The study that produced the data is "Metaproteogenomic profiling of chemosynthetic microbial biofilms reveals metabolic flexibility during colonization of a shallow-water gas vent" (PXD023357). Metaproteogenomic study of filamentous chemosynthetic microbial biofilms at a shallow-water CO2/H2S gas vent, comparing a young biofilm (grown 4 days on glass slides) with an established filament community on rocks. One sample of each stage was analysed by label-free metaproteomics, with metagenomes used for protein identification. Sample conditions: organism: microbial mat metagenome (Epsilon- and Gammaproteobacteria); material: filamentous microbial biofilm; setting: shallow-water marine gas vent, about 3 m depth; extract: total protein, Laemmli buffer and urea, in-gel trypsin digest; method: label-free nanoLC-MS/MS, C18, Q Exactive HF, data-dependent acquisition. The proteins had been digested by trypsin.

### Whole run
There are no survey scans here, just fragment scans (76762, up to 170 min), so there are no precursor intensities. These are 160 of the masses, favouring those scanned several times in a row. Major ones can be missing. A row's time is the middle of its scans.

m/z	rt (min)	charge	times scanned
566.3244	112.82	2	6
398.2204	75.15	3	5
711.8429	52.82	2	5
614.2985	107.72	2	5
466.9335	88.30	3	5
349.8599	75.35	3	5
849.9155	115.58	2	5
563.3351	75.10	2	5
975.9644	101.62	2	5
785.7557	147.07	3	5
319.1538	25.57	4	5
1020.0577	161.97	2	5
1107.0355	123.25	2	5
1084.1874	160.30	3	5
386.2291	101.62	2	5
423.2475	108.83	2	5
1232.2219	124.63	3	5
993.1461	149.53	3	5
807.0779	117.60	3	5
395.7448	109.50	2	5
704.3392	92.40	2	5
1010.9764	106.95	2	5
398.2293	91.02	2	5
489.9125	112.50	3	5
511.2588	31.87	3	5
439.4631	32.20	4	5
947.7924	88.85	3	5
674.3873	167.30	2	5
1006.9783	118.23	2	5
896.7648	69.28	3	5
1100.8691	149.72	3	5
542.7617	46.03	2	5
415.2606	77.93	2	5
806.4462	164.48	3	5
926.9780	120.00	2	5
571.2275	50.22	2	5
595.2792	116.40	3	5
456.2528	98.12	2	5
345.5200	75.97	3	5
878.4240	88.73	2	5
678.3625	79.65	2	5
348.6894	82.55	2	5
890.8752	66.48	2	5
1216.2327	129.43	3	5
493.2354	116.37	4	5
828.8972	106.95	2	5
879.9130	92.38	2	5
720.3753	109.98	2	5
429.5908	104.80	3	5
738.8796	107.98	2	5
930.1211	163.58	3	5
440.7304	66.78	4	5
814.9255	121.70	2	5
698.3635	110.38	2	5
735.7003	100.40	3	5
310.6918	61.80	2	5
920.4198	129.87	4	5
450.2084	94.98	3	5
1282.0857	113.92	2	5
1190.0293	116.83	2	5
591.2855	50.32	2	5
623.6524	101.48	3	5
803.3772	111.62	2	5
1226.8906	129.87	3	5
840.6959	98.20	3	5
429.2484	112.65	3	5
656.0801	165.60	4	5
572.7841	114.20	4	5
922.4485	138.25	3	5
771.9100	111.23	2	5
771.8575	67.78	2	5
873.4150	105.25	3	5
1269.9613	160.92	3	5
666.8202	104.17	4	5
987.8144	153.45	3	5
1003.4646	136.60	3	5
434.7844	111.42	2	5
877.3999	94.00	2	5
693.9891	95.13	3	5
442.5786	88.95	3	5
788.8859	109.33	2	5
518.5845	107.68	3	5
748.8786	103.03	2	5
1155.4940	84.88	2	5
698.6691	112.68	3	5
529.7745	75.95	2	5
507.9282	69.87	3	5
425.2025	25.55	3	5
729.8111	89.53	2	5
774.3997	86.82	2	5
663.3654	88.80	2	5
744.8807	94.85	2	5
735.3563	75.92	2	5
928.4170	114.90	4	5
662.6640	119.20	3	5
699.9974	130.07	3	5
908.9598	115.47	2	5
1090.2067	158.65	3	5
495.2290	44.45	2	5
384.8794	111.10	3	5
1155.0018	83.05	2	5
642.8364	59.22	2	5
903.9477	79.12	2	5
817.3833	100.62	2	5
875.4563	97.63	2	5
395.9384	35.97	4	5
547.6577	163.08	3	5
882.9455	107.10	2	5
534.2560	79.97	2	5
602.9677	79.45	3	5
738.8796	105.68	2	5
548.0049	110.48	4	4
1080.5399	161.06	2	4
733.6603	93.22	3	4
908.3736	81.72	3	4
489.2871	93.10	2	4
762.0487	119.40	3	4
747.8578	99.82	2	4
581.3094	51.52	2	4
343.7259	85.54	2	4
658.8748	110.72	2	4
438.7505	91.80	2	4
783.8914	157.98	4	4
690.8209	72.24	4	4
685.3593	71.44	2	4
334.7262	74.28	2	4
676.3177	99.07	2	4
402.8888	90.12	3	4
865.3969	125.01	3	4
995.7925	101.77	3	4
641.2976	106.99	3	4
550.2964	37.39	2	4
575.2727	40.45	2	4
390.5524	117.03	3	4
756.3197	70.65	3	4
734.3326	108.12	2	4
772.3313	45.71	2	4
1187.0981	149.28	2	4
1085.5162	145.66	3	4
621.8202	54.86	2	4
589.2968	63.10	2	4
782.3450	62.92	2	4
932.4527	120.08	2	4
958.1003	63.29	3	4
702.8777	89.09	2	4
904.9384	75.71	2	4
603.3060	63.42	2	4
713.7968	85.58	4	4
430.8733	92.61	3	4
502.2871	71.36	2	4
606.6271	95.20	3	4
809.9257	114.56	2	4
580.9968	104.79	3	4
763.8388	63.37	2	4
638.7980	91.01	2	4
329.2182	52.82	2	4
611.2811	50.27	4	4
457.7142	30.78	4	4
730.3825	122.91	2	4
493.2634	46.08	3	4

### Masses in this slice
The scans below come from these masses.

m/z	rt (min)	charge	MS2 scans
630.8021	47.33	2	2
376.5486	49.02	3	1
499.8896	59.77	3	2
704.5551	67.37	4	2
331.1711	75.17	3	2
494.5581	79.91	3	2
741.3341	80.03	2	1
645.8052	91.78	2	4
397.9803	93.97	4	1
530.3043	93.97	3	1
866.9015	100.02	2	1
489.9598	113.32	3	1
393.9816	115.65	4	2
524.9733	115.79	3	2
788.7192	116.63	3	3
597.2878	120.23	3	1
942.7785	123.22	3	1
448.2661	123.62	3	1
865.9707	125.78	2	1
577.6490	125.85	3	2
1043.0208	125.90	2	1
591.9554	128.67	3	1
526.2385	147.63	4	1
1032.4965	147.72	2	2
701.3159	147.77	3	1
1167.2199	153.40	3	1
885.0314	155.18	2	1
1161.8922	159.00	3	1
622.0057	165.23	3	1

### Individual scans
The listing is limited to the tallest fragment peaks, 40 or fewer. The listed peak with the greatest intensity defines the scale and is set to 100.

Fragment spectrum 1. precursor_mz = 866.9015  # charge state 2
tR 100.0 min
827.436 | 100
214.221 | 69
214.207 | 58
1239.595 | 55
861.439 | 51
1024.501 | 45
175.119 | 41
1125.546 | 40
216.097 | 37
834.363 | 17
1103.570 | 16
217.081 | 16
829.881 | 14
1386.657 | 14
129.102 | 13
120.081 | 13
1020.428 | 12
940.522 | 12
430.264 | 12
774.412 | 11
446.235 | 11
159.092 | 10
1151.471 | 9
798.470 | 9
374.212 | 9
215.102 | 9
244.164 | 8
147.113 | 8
Top candidate: TGGMFNTYSTVQGVDR (confidence 99%)
Assigned peaks: 120.081 is F immonium, 175.119 is y1+, 215.102 is internal VD, 216.097 is b3+, 446.235 is y4+, 774.412 is y7+, 861.439 is y8+, 1024.501 is y9+, 1125.546 is y10+, 1239.595 is y11+, 1386.657 is y12+

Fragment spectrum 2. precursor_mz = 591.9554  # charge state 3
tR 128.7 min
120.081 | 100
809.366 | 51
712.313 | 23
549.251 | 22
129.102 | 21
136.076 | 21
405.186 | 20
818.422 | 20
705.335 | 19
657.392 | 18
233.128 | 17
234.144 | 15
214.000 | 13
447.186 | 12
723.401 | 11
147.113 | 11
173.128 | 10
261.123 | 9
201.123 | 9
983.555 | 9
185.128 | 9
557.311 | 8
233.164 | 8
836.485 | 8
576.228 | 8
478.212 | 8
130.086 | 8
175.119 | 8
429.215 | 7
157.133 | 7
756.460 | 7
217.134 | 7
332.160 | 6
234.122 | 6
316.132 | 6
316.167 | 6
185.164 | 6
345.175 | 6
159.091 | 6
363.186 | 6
Top candidate: NFKPSMLFPYADT(fo)SK (confidence 85%) or NFKPSMLFPYADTS(fo)K (confidence 5%)
Assigned peaks (first sequence): 120.081 is F immonium, 129.102 is y1-H2O+, 130.086 is y1-NH3+, 136.076 is Y immonium, 147.113 is y1+, 233.128 is internal PY-CO, 234.122 is a2+, 234.144 is y2+, 261.123 is internal PY, 316.132 is internal PSM, 332.160 is internal SML, 345.175 is y3-H2O+, 363.186 is y3+, 405.186 is y7++, 429.215 is internal PSML, 447.186 is internal PYAD, 478.212 is y4+, 549.251 is y5+, 576.228 is internal PYADT(fo), 705.335 is b6+, 712.313 is y6+, 809.366 is y7+, 818.422 is b7+

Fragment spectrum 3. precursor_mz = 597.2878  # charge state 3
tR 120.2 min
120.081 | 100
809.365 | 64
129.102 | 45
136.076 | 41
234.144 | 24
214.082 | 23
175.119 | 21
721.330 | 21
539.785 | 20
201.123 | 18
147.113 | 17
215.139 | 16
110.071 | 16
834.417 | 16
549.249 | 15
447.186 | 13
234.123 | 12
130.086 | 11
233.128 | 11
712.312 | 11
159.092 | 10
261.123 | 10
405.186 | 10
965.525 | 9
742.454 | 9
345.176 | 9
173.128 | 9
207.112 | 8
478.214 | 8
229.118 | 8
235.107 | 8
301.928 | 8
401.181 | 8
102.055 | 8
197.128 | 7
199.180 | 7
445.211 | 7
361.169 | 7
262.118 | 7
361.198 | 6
Relative to scan 2, this peptide measures about 16.00 Da heavier. Shared peaks include that scan's y1+, y2+, y4+, y5+, y6+, y7+ and y7++. Shifted by that mass: scan 2's b6+ to 721.330, b7+ to 834.417.
Top candidate: NFKPSM(ox)LFPYADT(fo)SK (confidence 80%) or NFKPSM(ox)LFPYADTS(fo)K (confidence 5%)
Assigned peaks (first sequence): 120.081 is F immonium, 129.102 is y1-H2O+, 130.086 is y1-NH3+, 136.076 is Y immonium, 147.113 is y1+, 207.112 is internal YA-CO, 233.128 is internal PY-CO, 234.123 is a2+, 234.144 is y2+, 235.107 is internal YA, 261.123 is internal PY, 262.118 is b2+, 345.176 is y3-H2O+, 361.169 is b6++, 405.186 is y7++, 445.211 is internal PSM(ox)L, 447.186 is internal PYAD, 478.214 is y4+, 549.249 is y5+, 712.312 is y6+, 721.330 is b6+, 809.365 is y7+, 834.417 is b7+

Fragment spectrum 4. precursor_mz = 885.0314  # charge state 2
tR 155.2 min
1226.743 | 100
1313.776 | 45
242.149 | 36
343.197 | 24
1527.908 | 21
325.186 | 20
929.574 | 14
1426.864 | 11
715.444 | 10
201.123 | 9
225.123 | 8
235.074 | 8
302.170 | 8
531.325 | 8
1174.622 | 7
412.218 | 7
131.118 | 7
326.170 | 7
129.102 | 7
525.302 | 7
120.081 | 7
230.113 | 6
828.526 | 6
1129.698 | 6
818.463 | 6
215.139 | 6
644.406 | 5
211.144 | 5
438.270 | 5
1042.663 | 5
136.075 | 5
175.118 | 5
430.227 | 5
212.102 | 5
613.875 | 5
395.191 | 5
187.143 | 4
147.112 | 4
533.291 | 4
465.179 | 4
Top candidate: IQTLSPSLTIAIATLAR (confidence 99%)
Assigned peaks: 175.118 is y1+, 187.143 is internal TL-CO, 201.123 is internal LS, 212.102 is internal QT-H2O, 215.139 is internal TL, 225.123 is b2-NH3+, 230.113 is internal QT, 242.149 is b2+, 302.170 is internal TLS, 325.186 is b3-H2O+, 326.170 is b3-NH3+, 343.197 is b3+, 430.227 is internal QTLS, 438.270 is b4-H2O+, 525.302 is b5-H2O+, 531.325 is y5+, 613.875 is y12++, 644.406 is y6+, 715.444 is y7+, 828.526 is y8+, 929.574 is y9+, 1042.663 is y10+, 1129.698 is y11+, 1226.743 is y12+, 1313.776 is y13+, 1426.864 is y14+, 1527.908 is y15+

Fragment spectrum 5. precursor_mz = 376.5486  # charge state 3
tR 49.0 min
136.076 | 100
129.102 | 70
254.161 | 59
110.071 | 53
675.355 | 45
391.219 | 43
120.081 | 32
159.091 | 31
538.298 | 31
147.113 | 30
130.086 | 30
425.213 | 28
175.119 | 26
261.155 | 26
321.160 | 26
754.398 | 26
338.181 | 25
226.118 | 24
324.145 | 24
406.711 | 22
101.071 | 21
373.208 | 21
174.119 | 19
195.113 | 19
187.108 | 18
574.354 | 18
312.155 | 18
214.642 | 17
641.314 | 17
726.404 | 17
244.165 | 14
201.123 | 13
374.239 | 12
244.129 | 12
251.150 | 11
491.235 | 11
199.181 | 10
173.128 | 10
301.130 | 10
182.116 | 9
Top candidate: RPHYSLLNK (confidence 99%)
Assigned peaks: 110.071 is H immonium, 129.102 is y1-H2O+, 130.086 is y1-NH3+, 136.076 is Y immonium, 147.113 is y1+, 173.128 is internal SL-CO, 187.108 is b3-H2O++, 201.123 is internal SL, 244.129 is y2-NH3+, 244.165 is y4++, 254.161 is b2+, 261.155 is y2+, 301.130 is internal HY, 312.155 is b5-H2O++, 321.160 is b5++, 373.208 is b3-H2O+, 374.239 is y3+, 391.219 is b3+, 574.354 is y5+, 641.314 is b5+, 726.404 is a6+, 754.398 is b6+

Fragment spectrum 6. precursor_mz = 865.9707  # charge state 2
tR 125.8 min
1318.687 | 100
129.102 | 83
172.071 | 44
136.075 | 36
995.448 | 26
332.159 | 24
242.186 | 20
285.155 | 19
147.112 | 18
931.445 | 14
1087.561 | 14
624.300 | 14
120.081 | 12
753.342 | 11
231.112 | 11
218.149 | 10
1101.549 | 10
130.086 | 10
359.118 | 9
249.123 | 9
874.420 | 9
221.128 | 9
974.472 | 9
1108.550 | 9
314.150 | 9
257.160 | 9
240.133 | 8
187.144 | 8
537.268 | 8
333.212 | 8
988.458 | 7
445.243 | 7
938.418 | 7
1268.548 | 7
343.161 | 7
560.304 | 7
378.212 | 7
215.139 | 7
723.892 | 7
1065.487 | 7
Top candidate: GNLKPLLEYEENLAK (confidence 99%)
Assigned peaks: 129.102 is y1-H2O+, 130.086 is y1-NH3+, 136.075 is Y immonium, 147.112 is y1+, 172.071 is b2+, 218.149 is y2+, 242.186 is internal LK, 257.160 is a3+, 285.155 is b3+, 723.892 is y12++, 1108.550 is y9+, 1318.687 is y11+

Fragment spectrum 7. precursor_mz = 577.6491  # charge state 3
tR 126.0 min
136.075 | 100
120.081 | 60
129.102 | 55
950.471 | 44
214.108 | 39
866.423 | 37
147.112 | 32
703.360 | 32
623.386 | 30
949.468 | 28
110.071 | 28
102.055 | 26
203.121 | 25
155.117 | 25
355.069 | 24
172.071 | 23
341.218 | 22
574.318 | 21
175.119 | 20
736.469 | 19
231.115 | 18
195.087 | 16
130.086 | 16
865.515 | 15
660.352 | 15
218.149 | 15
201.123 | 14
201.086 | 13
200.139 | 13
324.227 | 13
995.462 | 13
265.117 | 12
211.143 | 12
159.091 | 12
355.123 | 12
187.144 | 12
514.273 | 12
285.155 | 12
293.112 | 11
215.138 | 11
Same neutral mass as scan 6, at another charge and at about the same time. The peaks in common include scan 6's b2+, b3+, y1+ and y2+.
Top candidate: GNLKPLLEYEENLAK (confidence 99%)
Assigned peaks: 102.055 is E immonium, 129.102 is y1-H2O+, 130.086 is y1-NH3+, 136.075 is Y immonium, 147.112 is y1+, 172.071 is b2+, 200.139 is y2-H2O+, 201.123 is y2-NH3+, 218.149 is y2+, 285.155 is b3+, 324.227 is internal PLL, 574.318 is y5+, 623.386 is b6+, 703.360 is y6+, 736.469 is b7+, 865.515 is b8+, 866.423 is y7+, 995.462 is y8+

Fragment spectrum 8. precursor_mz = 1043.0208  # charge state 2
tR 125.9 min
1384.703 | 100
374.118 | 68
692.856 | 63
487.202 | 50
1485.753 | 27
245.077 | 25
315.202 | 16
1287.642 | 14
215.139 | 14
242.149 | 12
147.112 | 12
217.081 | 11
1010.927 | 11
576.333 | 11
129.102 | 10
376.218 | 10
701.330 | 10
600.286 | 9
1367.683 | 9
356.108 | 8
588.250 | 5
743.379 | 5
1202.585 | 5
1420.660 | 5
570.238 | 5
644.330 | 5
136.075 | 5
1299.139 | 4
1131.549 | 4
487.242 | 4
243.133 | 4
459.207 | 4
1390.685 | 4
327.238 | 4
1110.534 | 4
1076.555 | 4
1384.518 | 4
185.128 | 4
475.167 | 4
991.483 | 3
Top candidate: DEEIITPPNDNSLASITQK (confidence 99%)
Assigned peaks: 129.102 is y1-H2O+, 147.112 is y1+, 185.128 is internal LA, 215.139 is internal IT, 217.081 is a2+, 243.133 is internal EI, 245.077 is b2+, 356.108 is b3-H2O+, 374.118 is b3+, 376.218 is y3+, 459.207 is a4+, 487.202 is b4+, 576.333 is y5+, 600.286 is b5+, 644.330 is y12++, 692.856 is y13++, 701.330 is b6+, 743.379 is y14++, 1076.555 is y10+, 1287.642 is y12+, 1367.683 is y13-NH3+, 1384.703 is y13+, 1420.660 is b13-H2O+, 1485.753 is y14+

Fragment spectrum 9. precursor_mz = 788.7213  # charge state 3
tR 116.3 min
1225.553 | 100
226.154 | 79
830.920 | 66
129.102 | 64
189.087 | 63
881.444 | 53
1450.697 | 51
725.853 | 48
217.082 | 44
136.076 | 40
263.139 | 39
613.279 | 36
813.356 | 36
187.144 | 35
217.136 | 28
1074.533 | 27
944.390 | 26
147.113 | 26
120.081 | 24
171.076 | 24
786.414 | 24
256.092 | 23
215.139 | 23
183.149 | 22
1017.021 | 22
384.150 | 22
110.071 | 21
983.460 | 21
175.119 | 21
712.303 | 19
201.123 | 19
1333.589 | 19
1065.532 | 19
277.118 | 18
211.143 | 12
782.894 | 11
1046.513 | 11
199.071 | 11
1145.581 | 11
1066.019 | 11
Top candidate: unassigned

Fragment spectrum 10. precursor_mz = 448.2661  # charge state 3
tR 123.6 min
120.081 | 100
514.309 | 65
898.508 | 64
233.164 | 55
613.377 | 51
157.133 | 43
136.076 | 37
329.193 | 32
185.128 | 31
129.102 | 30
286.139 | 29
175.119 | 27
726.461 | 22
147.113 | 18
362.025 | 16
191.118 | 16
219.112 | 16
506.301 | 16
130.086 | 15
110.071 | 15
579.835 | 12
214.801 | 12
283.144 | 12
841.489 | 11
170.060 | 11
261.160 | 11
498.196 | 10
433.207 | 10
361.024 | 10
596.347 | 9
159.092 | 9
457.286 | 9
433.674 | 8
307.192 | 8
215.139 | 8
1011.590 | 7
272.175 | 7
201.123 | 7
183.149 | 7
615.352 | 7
Top candidate: LAFIGDIVGKPGR (confidence 50%) or IAFIGDIVGKPGR (confidence 50%)
Assigned peaks (first sequence): 120.081 is F immonium, 157.133 is a2+, 175.119 is y1+, 185.128 is b2+, 191.118 is internal AF-CO, 219.112 is internal AF, 233.164 is internal FI-CO, 261.160 is internal FI, 286.139 is internal IGD, 307.192 is y6++, 329.193 is y3+, 433.207 is internal FIGD, 457.286 is y4+, 506.301 is y10++, 514.309 is y5+, 579.835 is y11++, 596.347 is y6-NH3+, 613.377 is y6+, 615.352 is y12++, 726.461 is y7+, 841.489 is y8+, 898.508 is y9+, 1011.590 is y10+

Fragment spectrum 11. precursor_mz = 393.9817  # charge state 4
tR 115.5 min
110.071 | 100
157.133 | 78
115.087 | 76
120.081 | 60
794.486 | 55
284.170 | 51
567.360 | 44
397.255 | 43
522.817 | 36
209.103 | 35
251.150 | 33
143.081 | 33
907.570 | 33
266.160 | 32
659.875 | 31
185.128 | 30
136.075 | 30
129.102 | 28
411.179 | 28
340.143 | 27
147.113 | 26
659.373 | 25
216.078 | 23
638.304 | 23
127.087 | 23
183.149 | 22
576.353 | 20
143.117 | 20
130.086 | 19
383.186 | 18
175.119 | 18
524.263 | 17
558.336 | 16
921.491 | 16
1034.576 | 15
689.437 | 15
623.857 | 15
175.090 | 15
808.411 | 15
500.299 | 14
Top candidate: AAIAMAHLGGIGIIHK (confidence 99%)
Assigned peaks: 110.071 is H immonium, 115.087 is a2+, 129.102 is y1-H2O+, 130.086 is y1-NH3+, 143.081 is b2+, 147.113 is y1+, 157.133 is internal AI-CO, 185.128 is internal AI, 209.103 is internal AH, 251.150 is internal HL, 266.160 is y2-H2O+, 284.170 is y2+, 340.143 is internal MAH, 397.255 is y3+, 411.179 is internal AMAH, 522.817 is y10++, 558.336 is y11++, 567.360 is y5+, 623.857 is y12++, 659.373 is y13++, 659.875 is y13++ M+1, 794.486 is y8+, 907.570 is y9+

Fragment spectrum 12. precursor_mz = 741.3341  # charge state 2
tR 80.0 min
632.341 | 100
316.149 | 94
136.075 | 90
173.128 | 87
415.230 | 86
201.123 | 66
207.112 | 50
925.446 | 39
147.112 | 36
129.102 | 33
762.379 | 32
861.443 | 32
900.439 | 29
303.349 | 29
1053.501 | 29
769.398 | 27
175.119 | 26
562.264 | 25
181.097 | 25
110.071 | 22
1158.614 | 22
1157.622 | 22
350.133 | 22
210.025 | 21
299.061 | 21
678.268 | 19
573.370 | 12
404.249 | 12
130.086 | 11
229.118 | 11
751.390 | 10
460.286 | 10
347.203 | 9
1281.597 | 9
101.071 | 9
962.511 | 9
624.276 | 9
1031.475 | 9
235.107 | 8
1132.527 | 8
Top candidate: YADTMMHPMGSIK (confidence 99%)
Assigned peaks: 110.071 is H immonium, 129.102 is y1-H2O+, 130.086 is y1-NH3+, 136.075 is Y immonium, 147.112 is y1+, 207.112 is a2+, 235.107 is b2+, 350.133 is b3+, 404.249 is y4+, 624.276 is y11++, 632.341 is y6+, 751.390 is y7-H2O+, 769.398 is y7+, 900.439 is y8+, 1031.475 is y9+, 1132.527 is y10+

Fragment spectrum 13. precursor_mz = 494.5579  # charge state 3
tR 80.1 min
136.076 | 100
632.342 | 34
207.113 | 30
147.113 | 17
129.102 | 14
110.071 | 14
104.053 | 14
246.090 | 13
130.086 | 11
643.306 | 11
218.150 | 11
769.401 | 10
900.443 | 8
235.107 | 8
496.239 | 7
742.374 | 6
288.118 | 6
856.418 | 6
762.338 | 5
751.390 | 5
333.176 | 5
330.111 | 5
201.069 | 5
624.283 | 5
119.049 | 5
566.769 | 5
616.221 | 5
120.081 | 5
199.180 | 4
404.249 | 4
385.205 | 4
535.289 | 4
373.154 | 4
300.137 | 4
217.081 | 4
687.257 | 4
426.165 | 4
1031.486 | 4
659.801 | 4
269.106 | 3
Same neutral mass as scan 12, at another charge and at about the same time. The peaks in common include that scan's b2+, y1+, y4+, y6+, y7+, y8+, y9+ and y11++.
Top candidate: YADTMMHPMGSIK (confidence 99%)
Assigned peaks: 104.053 is M immonium, 110.071 is H immonium, 129.102 is y1-H2O+, 130.086 is y1-NH3+, 136.076 is Y immonium, 147.113 is y1+, 207.113 is a2+, 217.081 is internal DT, 235.107 is b2+, 269.106 is internal MH, 288.118 is internal ADT, 373.154 is internal PMGS, 385.205 is y7++, 404.249 is y4+, 535.289 is y5+, 566.769 is y10++, 624.283 is y11++, 632.342 is y6+, 659.801 is y12++, 751.390 is y7-H2O+, 769.401 is y7+, 900.443 is y8+, 1031.486 is y9+

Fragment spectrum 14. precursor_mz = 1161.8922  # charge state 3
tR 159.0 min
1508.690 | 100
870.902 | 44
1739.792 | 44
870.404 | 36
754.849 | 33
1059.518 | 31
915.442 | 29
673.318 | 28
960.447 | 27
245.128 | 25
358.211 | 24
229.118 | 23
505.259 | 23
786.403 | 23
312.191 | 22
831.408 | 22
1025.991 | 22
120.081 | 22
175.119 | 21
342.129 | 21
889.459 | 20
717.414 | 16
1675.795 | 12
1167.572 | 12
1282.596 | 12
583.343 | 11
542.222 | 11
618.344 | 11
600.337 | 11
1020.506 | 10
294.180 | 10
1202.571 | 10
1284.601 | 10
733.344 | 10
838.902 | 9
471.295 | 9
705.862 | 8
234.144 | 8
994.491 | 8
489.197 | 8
Top candidate: EADPFILEPMMKVEVEVPEDYMGDVIGDVSK isolated at M+2 (confidence 90%)
Assigned peaks: 120.081 is F immonium, 234.144 is y2+, 342.129 is internal PED, 358.211 is internal PFI, 471.295 is internal PFIL, 505.259 is y5+, 542.222 is b5-H2O+, 600.337 is y6-H2O+, 618.344 is y6+, 673.318 is b6+, 717.414 is y7+, 786.403 is b7+, 889.459 is y9+, 915.442 is b8+, 994.491 is b9-H2O+, 1020.506 is y10+, 1508.690 is b27-H2O++

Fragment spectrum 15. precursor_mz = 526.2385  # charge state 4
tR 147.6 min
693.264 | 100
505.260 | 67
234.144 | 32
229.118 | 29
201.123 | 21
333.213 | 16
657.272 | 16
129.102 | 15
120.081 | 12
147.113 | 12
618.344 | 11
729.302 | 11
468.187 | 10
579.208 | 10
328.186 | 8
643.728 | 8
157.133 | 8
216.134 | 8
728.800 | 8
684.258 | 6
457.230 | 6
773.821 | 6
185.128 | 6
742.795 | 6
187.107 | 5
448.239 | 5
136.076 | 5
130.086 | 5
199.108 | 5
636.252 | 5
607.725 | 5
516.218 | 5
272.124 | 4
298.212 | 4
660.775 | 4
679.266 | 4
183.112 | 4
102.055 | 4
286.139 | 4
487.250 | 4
Top candidate: VEVEVPEDYMGDVIGDVAK + a calcium ion in place of two protons (+37.947 Da) (site open) (confidence 40%)
Assigned peaks: 102.055 is E immonium, 129.102 is y1-H2O+, 130.086 is y1-NH3+, 136.076 is Y immonium, 147.113 is y1+, 201.123 is a2+, 229.118 is b2+, 328.186 is b3+, 457.230 is b4+, 773.821 is y14++

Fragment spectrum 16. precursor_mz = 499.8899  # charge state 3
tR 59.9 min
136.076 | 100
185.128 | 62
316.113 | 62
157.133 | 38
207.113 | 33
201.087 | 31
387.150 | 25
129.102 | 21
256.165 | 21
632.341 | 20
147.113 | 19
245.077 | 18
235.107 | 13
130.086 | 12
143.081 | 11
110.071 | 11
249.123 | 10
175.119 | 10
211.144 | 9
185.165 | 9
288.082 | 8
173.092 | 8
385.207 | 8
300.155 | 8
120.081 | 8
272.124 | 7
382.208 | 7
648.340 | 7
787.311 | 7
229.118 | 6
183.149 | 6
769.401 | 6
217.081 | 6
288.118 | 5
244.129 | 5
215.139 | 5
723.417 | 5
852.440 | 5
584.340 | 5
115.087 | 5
Top candidate: YADTMM(ox)HPMGSIK (confidence 45%) or YADTM(ox)MHPMGSIK (confidence 35%)
Assigned peaks (first sequence): 110.071 is H immonium, 129.102 is y1-H2O+, 130.086 is y1-NH3+, 136.076 is Y immonium, 147.113 is y1+, 207.113 is a2+, 235.107 is b2+, 288.118 is internal ADT, 385.207 is y7++, 632.341 is y6+, 769.401 is y7+, 852.440 is y8-CH4SO+

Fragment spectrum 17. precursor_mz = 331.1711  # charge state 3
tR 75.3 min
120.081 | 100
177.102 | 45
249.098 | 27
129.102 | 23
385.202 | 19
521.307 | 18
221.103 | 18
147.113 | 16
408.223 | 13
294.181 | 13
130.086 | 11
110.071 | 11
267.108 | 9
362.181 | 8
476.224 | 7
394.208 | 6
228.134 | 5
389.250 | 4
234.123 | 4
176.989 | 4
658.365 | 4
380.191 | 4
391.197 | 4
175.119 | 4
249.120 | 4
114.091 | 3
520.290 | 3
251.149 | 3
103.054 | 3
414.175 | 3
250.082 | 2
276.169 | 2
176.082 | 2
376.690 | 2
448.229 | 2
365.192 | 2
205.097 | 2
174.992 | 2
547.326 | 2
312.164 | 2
Top candidate: GFEHLNFK (confidence 99%)
Assigned peaks: 110.071 is H immonium, 120.081 is F immonium, 129.102 is y1-H2O+, 130.086 is y1-NH3+, 147.113 is y1+, 177.102 is a2+, 205.097 is b2+, 228.134 is internal LN, 249.098 is internal EH-H2O, 251.149 is internal HL, 267.108 is internal EH, 276.169 is y2-H2O+, 294.181 is y2+, 312.164 is y7+++, 362.181 is internal EHL-H2O, 365.192 is internal HLN, 380.191 is internal EHL, 385.202 is y6-H2O++, 391.197 is y3-NH3+, 394.208 is y6++, 408.223 is y3+, 414.175 is internal FEH, 521.307 is y4+, 658.365 is y5+

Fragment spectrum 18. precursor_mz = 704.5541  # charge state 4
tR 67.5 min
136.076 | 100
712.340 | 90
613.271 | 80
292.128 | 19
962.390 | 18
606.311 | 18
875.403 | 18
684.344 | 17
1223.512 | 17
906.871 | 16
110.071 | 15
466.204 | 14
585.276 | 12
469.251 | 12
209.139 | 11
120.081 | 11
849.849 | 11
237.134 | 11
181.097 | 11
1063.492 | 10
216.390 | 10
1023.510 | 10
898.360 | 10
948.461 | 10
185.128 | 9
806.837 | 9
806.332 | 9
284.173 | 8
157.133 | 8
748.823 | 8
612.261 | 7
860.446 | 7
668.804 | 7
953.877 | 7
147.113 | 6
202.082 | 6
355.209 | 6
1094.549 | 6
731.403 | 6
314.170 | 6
Top candidate: HVDGGFVYQNSDC(cam)IC(cam)DNEVHNAHK (confidence 99%)
Assigned peaks: 110.071 is H immonium, 120.081 is F immonium, 136.076 is Y immonium, 147.113 is y1+, 202.082 is internal NS, 209.139 is a2+, 237.134 is b2+, 284.173 is y2+, 292.128 is internal YQ, 355.209 is y3+, 466.204 is b5+, 469.251 is y4+, 585.276 is a6+, 606.311 is y5+, 612.261 is y10++, 613.271 is b6+, 668.804 is y11++, 684.344 is a7+, 712.340 is b7+, 748.823 is y12++, 806.332 is y13++, 806.837 is y13++ M+1, 849.849 is y14++, 875.403 is b8+, 898.360 is y15-NH3++, 906.871 is y15++, 948.461 is y8+, 962.390 is y16-NH3++, 1063.492 is y9+, 1223.512 is y10+

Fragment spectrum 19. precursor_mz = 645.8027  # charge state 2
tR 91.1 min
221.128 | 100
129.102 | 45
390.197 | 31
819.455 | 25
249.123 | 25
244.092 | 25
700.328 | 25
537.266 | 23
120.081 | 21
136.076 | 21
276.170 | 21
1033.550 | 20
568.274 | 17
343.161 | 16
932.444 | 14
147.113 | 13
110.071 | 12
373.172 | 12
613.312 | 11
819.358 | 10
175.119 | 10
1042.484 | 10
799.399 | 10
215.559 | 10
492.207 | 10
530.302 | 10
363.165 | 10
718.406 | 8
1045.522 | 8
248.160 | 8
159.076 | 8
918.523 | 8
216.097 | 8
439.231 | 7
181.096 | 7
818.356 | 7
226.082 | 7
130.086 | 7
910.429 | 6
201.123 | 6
Top candidate: TFNEVYFKEN (confidence 99%)
Assigned peaks: 120.081 is F immonium, 136.076 is Y immonium, 221.128 is a2+, 244.092 is y2-H2O+, 249.123 is b2+, 276.170 is internal FK, 343.161 is internal NEV, 363.165 is b3+, 373.172 is y3-NH3+, 390.197 is y3+, 439.231 is internal YFK, 492.207 is b4+, 537.266 is y4+, 568.274 is internal YFKE, 700.328 is y5+, 799.399 is y6+, 910.429 is y7-H2O+, 1042.484 is y8+

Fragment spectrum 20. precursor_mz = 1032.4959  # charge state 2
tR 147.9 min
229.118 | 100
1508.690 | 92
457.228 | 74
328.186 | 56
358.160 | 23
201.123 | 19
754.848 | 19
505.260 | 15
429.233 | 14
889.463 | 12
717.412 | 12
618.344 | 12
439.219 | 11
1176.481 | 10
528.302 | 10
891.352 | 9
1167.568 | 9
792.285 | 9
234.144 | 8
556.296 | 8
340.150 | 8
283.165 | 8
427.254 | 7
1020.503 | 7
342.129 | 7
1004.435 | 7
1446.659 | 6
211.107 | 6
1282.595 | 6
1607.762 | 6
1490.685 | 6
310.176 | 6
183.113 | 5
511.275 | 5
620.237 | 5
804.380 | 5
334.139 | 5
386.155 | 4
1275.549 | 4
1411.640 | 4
Top candidate: VEVEVPEDYMGDVIGDVAK (confidence 90%)
Assigned peaks: 201.123 is a2+, 211.107 is b2-H2O+, 229.118 is b2+, 310.176 is b3-H2O+, 328.186 is b3+, 340.150 is internal EVE-H2O, 342.129 is internal PED, 358.160 is internal EVE, 429.233 is a4+, 439.219 is b4-H2O+, 457.228 is b4+, 528.302 is a5+, 556.296 is b5+, 754.848 is y14++, 804.380 is y15++, 1167.568 is y11+, 1282.595 is y12+, 1411.640 is y13+, 1490.685 is y14-H2O+, 1508.690 is y14+, 1607.762 is y15+

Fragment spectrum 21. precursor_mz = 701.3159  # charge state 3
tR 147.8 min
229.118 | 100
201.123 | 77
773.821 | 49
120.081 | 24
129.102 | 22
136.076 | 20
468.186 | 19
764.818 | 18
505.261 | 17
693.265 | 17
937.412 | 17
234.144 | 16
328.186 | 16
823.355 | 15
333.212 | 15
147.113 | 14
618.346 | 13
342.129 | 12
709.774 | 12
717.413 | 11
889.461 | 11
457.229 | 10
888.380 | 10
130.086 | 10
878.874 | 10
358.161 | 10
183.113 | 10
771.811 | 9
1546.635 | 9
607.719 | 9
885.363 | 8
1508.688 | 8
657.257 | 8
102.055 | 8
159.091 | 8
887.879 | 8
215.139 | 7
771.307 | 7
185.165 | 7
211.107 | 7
Top candidate: VEVEVPEDYMGDVIGDVAK with a calcium ion in place of two protons (+37.947 Da); the site is not settled (confidence 40%)
Assigned peaks: 102.055 is E immonium, 129.102 is y1-H2O+, 130.086 is y1-NH3+, 136.076 is Y immonium, 147.113 is y1+, 201.123 is a2+, 211.107 is b2-H2O+, 229.118 is b2+, 328.186 is b3+, 358.161 is internal EVE, 457.229 is b4+, 764.818 is y14-H2O++, 773.821 is y14++, 823.355 is y15++, 878.874 is y16-H2O++, 887.879 is y16++, 888.380 is y16++ M+1, 937.412 is y17++, 1546.635 is y14+

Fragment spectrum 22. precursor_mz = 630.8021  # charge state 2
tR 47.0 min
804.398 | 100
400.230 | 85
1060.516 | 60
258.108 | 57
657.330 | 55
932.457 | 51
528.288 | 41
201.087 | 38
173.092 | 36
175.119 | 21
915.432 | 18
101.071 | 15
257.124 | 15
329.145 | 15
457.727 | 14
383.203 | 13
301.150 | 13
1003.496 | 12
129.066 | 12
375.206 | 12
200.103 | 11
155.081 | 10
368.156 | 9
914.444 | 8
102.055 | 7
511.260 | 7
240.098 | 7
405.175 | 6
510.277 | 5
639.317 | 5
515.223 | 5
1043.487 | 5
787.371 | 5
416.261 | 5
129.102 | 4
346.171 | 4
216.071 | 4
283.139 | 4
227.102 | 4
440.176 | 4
Top candidate: AEGAQFEQPQR (confidence 99%)
Assigned peaks: 101.071 is Q immonium, 102.055 is E immonium, 129.066 is internal GA, 173.092 is a2+, 175.119 is y1+, 200.103 is internal AQ, 201.087 is b2+, 240.098 is b3-H2O+, 257.124 is internal GAQ, 258.108 is b3+, 301.150 is a4+, 329.145 is b4+, 383.203 is y3-NH3+, 400.230 is y3+, 405.175 is internal QFE, 440.176 is b5-NH3+, 457.727 is y7-H2O++, 510.277 is y4-H2O+, 511.260 is y4-NH3+, 528.288 is y4+, 639.317 is y5-H2O+, 657.330 is y5+, 787.371 is y6-NH3+, 804.398 is y6+, 914.444 is y7-H2O+, 915.432 is y7-NH3+, 932.457 is y7+, 1003.496 is y8+, 1043.487 is y9-NH3+, 1060.516 is y9+

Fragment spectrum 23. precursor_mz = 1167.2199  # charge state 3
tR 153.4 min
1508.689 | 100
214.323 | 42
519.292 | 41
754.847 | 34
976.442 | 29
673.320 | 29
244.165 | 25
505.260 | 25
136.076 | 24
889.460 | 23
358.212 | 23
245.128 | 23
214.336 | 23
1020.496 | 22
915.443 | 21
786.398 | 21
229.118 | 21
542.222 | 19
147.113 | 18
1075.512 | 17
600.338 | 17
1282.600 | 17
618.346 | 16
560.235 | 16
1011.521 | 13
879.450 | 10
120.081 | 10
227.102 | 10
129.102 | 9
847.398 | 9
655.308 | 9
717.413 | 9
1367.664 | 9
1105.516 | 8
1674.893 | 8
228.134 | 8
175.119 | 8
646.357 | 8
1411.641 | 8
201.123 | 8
Top candidate: EADPFILEPM(ox)MKVEVEVPEDYMGDVIGDVSK isolated at M+2 (confidence 35%) or EADPFILEPMM(ox)KVEVEVPEDYMGDVIGDVSK isolated at M+2 (confidence 30%) or EADPFILEPM(ox)MKVEVETPEDYMGDVIGDVSK (confidence 20%)
Assigned peaks (first sequence): 120.081 is F immonium, 129.102 is y1-H2O+, 136.076 is Y immonium, 147.113 is y1+, 358.212 is internal PFI, 505.260 is y5+, 542.222 is b5-H2O+, 560.235 is b5+, 600.338 is y6-H2O+, 618.346 is y6+, 655.308 is b6-H2O+, 673.320 is b6+, 717.413 is y7+, 786.398 is b7+, 889.460 is y9+, 915.443 is b8+, 1020.496 is y10+

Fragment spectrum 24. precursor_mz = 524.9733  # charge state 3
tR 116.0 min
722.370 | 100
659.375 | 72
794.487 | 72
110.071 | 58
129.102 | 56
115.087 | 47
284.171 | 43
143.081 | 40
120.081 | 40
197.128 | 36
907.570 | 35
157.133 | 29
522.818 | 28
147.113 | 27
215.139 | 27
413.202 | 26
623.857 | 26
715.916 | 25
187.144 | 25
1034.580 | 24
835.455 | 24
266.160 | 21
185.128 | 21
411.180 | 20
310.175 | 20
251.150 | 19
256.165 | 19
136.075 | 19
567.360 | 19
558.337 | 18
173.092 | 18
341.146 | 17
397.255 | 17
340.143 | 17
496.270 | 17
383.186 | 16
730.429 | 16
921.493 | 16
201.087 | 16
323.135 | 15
The same neutral mass as scan 11, in a different charge state. Recurring here: that scan's y3+, y5+, y8+, y9+, y10++, y11++, y12++ and y13++.
Top candidate: AAIAMAHLGGIGIIHK (confidence 99%)
Assigned peaks: 110.071 is H immonium, 115.087 is a2+, 129.102 is y1-H2O+, 143.081 is b2+, 147.113 is y1+, 157.133 is internal AI-CO, 185.128 is internal AI, 251.150 is internal HL, 256.165 is b3+, 266.160 is y2-H2O+, 284.171 is y2+, 340.143 is internal MAH, 397.255 is y3+, 411.180 is internal AMAH, 522.818 is y10++, 558.337 is y11++, 567.360 is y5+, 623.857 is y12++, 659.375 is y13++, 715.916 is y14++, 794.487 is y8+, 907.570 is y9+

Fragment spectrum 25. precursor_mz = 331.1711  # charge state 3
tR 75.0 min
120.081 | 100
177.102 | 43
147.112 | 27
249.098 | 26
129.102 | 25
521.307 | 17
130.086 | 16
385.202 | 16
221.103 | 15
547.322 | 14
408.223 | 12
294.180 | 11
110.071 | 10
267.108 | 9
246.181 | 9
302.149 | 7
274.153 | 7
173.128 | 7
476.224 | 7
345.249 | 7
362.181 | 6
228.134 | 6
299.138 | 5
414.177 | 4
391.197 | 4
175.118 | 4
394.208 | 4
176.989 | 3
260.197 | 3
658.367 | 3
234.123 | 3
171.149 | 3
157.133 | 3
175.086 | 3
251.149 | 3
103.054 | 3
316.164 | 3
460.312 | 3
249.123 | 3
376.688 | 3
Same precursor as scan 17 and at about the same time. Recurring here: that scan's y1+, y2+, y3+, y4+, y5+ and y6++.
Top candidate: GFEHLNFK (confidence 99%)
Assigned peaks: 110.071 is H immonium, 120.081 is F immonium, 129.102 is y1-H2O+, 130.086 is y1-NH3+, 147.112 is y1+, 177.102 is a2+, 228.134 is internal LN, 249.098 is internal EH-H2O, 251.149 is internal HL, 267.108 is internal EH, 294.180 is y2+, 385.202 is y6-H2O++, 391.197 is y3-NH3+, 394.208 is y6++, 408.223 is y3+, 414.177 is internal FEH, 521.307 is y4+, 658.367 is y5+

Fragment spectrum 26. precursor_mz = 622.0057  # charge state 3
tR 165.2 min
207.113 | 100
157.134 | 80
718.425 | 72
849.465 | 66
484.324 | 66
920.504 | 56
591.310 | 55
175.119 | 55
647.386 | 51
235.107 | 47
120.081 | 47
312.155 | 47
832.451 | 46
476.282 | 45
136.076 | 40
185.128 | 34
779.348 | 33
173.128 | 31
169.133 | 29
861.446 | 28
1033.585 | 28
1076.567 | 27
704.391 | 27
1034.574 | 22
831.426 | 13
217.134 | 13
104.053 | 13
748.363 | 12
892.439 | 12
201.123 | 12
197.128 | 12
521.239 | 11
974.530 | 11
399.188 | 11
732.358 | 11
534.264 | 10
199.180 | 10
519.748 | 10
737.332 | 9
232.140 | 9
Top candidate: SFVSPVDVLAMAYPVLR (confidence 99%)
Assigned peaks: 104.053 is M immonium, 120.081 is F immonium, 136.076 is Y immonium, 157.134 is internal LA-CO, 169.133 is internal PV-CO, 175.119 is y1+, 185.128 is internal LA, 197.128 is internal PV, 207.113 is a2+, 235.107 is b2+, 312.155 is internal PVD, 399.188 is internal SPVD, 484.324 is y4+, 647.386 is y5+, 718.425 is y6+, 732.358 is b7+, 831.426 is b8+, 849.465 is y7+, 920.504 is y8+, 1033.585 is y9+
Probably co-isolated: AHPDIMNILLQVMDGAK [z=3] - 521.239 is y5+, 534.264 is b5+, 748.363 is y7+, 779.348 is b7+, 861.446 is y8+, 892.439 is b8+, 974.530 is y9+

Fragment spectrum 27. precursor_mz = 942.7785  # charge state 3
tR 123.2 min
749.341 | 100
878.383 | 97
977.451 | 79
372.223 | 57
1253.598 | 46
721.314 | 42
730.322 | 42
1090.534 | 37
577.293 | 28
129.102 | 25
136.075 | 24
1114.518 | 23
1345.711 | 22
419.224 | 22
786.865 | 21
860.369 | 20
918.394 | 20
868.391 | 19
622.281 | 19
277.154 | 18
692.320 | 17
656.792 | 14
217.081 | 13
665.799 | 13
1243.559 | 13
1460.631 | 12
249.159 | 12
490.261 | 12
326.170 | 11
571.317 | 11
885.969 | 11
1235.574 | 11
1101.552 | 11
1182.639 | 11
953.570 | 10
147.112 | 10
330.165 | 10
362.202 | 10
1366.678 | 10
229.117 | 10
Top candidate: LADC(cam)QSKDPEVSEIYLVEGDSAGGSAK isolated at M+1 (confidence 98%)
Assigned peaks: 129.102 is y1-H2O+, 136.075 is Y immonium, 147.112 is y1+, 217.081 is internal SE, 229.117 is internal EV, 249.159 is internal IY-CO, 277.154 is internal IY, 326.170 is internal PEV, 330.165 is internal SEI, 362.202 is y4+, 419.224 is y5+, 490.261 is y6+, 577.293 is y7+, 622.281 is b11++, 656.792 is b12-H2O++, 665.799 is b12++, 692.320 is y8+, 721.314 is b13-H2O++, 730.322 is b13++, 749.341 is y9+, 786.865 is b14++, 860.369 is y10-H2O+, 868.391 is b15++, 878.383 is y10+, 918.394 is b8+, 977.451 is y11+, 1090.534 is y12+, 1243.559 is b11+, 1253.598 is y13+, 1366.678 is y14+

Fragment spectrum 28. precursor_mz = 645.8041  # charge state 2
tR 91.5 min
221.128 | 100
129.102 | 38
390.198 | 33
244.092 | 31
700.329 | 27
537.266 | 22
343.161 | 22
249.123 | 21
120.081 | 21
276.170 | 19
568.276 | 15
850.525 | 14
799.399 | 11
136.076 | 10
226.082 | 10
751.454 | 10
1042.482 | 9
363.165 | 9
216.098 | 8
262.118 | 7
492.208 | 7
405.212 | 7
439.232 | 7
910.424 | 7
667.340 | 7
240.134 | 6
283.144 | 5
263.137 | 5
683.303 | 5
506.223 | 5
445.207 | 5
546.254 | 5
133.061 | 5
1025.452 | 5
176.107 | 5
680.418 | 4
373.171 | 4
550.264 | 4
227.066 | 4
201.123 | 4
The same precursor as scan 19 and at about the same time. Shared peaks include scan 19's b2+, b3+, b4+, y3+, y4+, y5+, y6+ and y8+.
Top candidate: TFNEVYFKEN (confidence 99%)
Assigned peaks: 120.081 is F immonium, 133.061 is y1+, 136.076 is Y immonium, 221.128 is a2+, 244.092 is y2-H2O+, 249.123 is b2+, 262.118 is internal FN, 263.137 is internal VY, 276.170 is internal FK, 343.161 is internal NEV, 363.165 is b3+, 373.171 is y3-NH3+, 390.198 is y3+, 405.212 is internal FKE, 439.232 is internal YFK, 492.208 is b4+, 506.223 is internal NEVY, 537.266 is y4+, 568.276 is internal YFKE, 683.303 is y5-NH3+, 700.329 is y5+, 799.399 is y6+, 910.424 is y7-H2O+, 1025.452 is y8-NH3+, 1042.482 is y8+

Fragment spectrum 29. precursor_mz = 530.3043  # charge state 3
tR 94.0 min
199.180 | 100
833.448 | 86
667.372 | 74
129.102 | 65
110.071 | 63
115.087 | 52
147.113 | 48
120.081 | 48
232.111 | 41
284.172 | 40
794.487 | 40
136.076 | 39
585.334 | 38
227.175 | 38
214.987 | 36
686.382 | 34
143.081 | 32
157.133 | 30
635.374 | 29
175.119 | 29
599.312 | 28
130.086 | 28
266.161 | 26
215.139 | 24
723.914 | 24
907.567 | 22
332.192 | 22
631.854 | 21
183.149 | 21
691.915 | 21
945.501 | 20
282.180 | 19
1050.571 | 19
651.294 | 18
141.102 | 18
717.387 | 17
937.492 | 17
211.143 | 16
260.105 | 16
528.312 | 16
Compared with scan 24, the neutral mass is about 15.99 Da heavier. The peaks in common include that scan's b2+, y1+, y2+, y8+ and y9+. Shifted by that mass, divided by the ion's charge: that scan's y12++ to 631.854, y13++ to 667.372, y14++ to 723.914.
Top candidate: AAIAM(ox)AHLGGIGIIHK (confidence 90%)
Assigned peaks: 110.071 is H immonium, 115.087 is a2+, 129.102 is y1-H2O+, 130.086 is y1-NH3+, 143.081 is b2+, 147.113 is y1+, 266.161 is y2-H2O+, 284.172 is y2+, 631.854 is y12++, 635.374 is y13-CH4SO++, 667.372 is y13++, 691.915 is y14-CH4SO++, 723.914 is y14++, 794.487 is y8+, 907.567 is y9+

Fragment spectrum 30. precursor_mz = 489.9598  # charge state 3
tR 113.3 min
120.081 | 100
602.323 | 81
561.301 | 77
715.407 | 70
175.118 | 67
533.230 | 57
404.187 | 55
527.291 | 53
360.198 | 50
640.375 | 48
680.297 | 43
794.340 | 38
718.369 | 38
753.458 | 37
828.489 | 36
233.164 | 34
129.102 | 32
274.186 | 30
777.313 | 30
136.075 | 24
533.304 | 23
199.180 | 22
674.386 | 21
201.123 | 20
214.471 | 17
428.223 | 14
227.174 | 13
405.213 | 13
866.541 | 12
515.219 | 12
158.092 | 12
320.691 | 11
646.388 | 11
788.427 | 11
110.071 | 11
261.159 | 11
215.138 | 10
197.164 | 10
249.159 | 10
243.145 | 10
Top candidate: NKGQVLILLEGQR (confidence 99%)
Assigned peaks: 158.092 is y1-NH3+, 175.118 is y1+, 243.145 is b2+, 320.691 is b6++, 360.198 is y3+, 428.223 is b4+, 527.291 is b5+, 602.323 is y5+, 640.375 is b6+, 715.407 is y6+, 753.458 is b7+, 828.489 is y7+, 866.541 is b8+

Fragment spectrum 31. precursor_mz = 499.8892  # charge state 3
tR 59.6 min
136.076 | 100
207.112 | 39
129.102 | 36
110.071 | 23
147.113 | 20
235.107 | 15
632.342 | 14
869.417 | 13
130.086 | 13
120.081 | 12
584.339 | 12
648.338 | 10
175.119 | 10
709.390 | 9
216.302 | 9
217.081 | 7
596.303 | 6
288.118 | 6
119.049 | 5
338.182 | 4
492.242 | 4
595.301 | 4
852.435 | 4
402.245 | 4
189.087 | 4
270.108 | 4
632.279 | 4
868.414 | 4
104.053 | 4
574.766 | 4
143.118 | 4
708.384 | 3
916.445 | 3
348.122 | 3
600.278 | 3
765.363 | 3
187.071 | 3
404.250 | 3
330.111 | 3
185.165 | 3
Compared with scan 12, the neutral mass is about 15.99 Da heavier. Shared peaks include that scan's b2+, y1+, y4+ and y6+. Moved by the same mass, divided by the ion's charge: scan 12's y8+ to 916.445, y11++ to 632.279.
Top candidate: YADTMM(ox)HPMGSIK (confidence 55%) or YADTMMHPM(ox)GSIK (confidence 25%) or YADTM(ox)MHPMGSIK (confidence 15%)
Assigned peaks (first sequence): 104.053 is M immonium, 110.071 is H immonium, 129.102 is y1-H2O+, 130.086 is y1-NH3+, 136.076 is Y immonium, 147.113 is y1+, 187.071 is internal AD, 189.087 is internal DT-CO, 207.112 is a2+, 217.081 is internal DT, 235.107 is b2+, 270.108 is internal ADT-H2O, 288.118 is internal ADT, 330.111 is internal DTM-H2O, 348.122 is internal DTM, 404.250 is y4+, 574.766 is y10++, 600.278 is y11-CH4SO++, 632.279 is y11++, 632.342 is y6+, 852.435 is y8-CH4SO+, 916.445 is y8+

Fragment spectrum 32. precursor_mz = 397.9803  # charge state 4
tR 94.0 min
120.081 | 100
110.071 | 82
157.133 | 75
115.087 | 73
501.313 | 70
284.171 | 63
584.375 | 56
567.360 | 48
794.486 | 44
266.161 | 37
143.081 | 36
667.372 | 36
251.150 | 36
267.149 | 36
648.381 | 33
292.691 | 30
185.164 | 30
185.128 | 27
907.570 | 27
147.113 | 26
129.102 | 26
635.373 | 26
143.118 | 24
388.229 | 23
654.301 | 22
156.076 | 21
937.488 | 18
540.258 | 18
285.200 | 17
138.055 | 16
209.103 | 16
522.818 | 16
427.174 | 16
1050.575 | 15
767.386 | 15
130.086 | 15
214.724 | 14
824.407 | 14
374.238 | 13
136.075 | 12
The same neutral mass as scan 29, at another charge and at about the same time. The peaks in common include scan 29's b2+, y1+, y2+, y8+, y9+ and y13++.
Top candidate: AAIAM(ox)AHLGGIGIIHK (confidence 99%)
Assigned peaks: 110.071 is H immonium, 115.087 is a2+, 129.102 is y1-H2O+, 130.086 is y1-NH3+, 143.081 is b2+, 147.113 is y1+, 266.161 is y2-H2O+, 284.171 is y2+, 427.174 is internal AM(ox)AH, 522.818 is y10++, 567.360 is y5+, 635.373 is y13-CH4SO++, 667.372 is y13++, 794.486 is y8+, 907.570 is y9+

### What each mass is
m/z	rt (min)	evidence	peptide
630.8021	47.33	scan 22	AEGAQFEQPQR
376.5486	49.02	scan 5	RPHYSLLNK
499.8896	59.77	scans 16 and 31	YADTMM(ox)HPMGSIK (site uncertain)
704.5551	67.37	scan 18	HVDGGFVYQNSDC(cam)IC(cam)DNEVHNAHK
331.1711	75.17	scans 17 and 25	GFEHLNFK
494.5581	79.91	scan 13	YADTMMHPMGSIK
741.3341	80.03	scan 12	YADTMMHPMGSIK
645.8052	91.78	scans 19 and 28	TFNEVYFKEN
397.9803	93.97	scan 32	AAIAM(ox)AHLGGIGIIHK
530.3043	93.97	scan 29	AAIAM(ox)AHLGGIGIIHK
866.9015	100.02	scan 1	TGGMFNTYSTVQGVDR
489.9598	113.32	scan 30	NKGQVLILLEGQR
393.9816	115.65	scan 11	AAIAMAHLGGIGIIHK
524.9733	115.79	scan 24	AAIAMAHLGGIGIIHK
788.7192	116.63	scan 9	no label
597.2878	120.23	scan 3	NFKPSM(ox)LFPYADT(fo)SK (site uncertain)
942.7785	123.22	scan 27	LADC(cam)QSKDPEVSEIYLVEGDSAGGSAK isolated at M+1
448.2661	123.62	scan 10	LAFIGDIVGKPGR (I or L uncertain)
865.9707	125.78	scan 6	GNLKPLLEYEENLAK
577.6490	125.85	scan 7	GNLKPLLEYEENLAK
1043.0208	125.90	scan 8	DEEIITPPNDNSLASITQK
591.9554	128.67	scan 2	NFKPSMLFPYADT(fo)SK (site uncertain)
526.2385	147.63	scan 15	VEVEVPEDYMGDVIGDVAK + a calcium ion in place of two protons (+37.947 Da) (site open) (only a guess)
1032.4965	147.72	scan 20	VEVEVPEDYMGDVIGDVAK
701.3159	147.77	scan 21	VEVEVPEDYMGDVIGDVAK plus a calcium ion in place of two protons (+37.947 Da), site not determined (only a guess)
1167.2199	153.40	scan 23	EADPFILEPM(ox)MKVEVEVPEDYMGDVIGDVSK isolated at M+2 (only a guess)
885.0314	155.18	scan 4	IQTLSPSLTIAIATLAR
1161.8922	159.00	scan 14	EADPFILEPMMKVEVEVPEDYMGDVIGDVSK isolated at M+2
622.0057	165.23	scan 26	SFVSPVDVLAMAYPVLR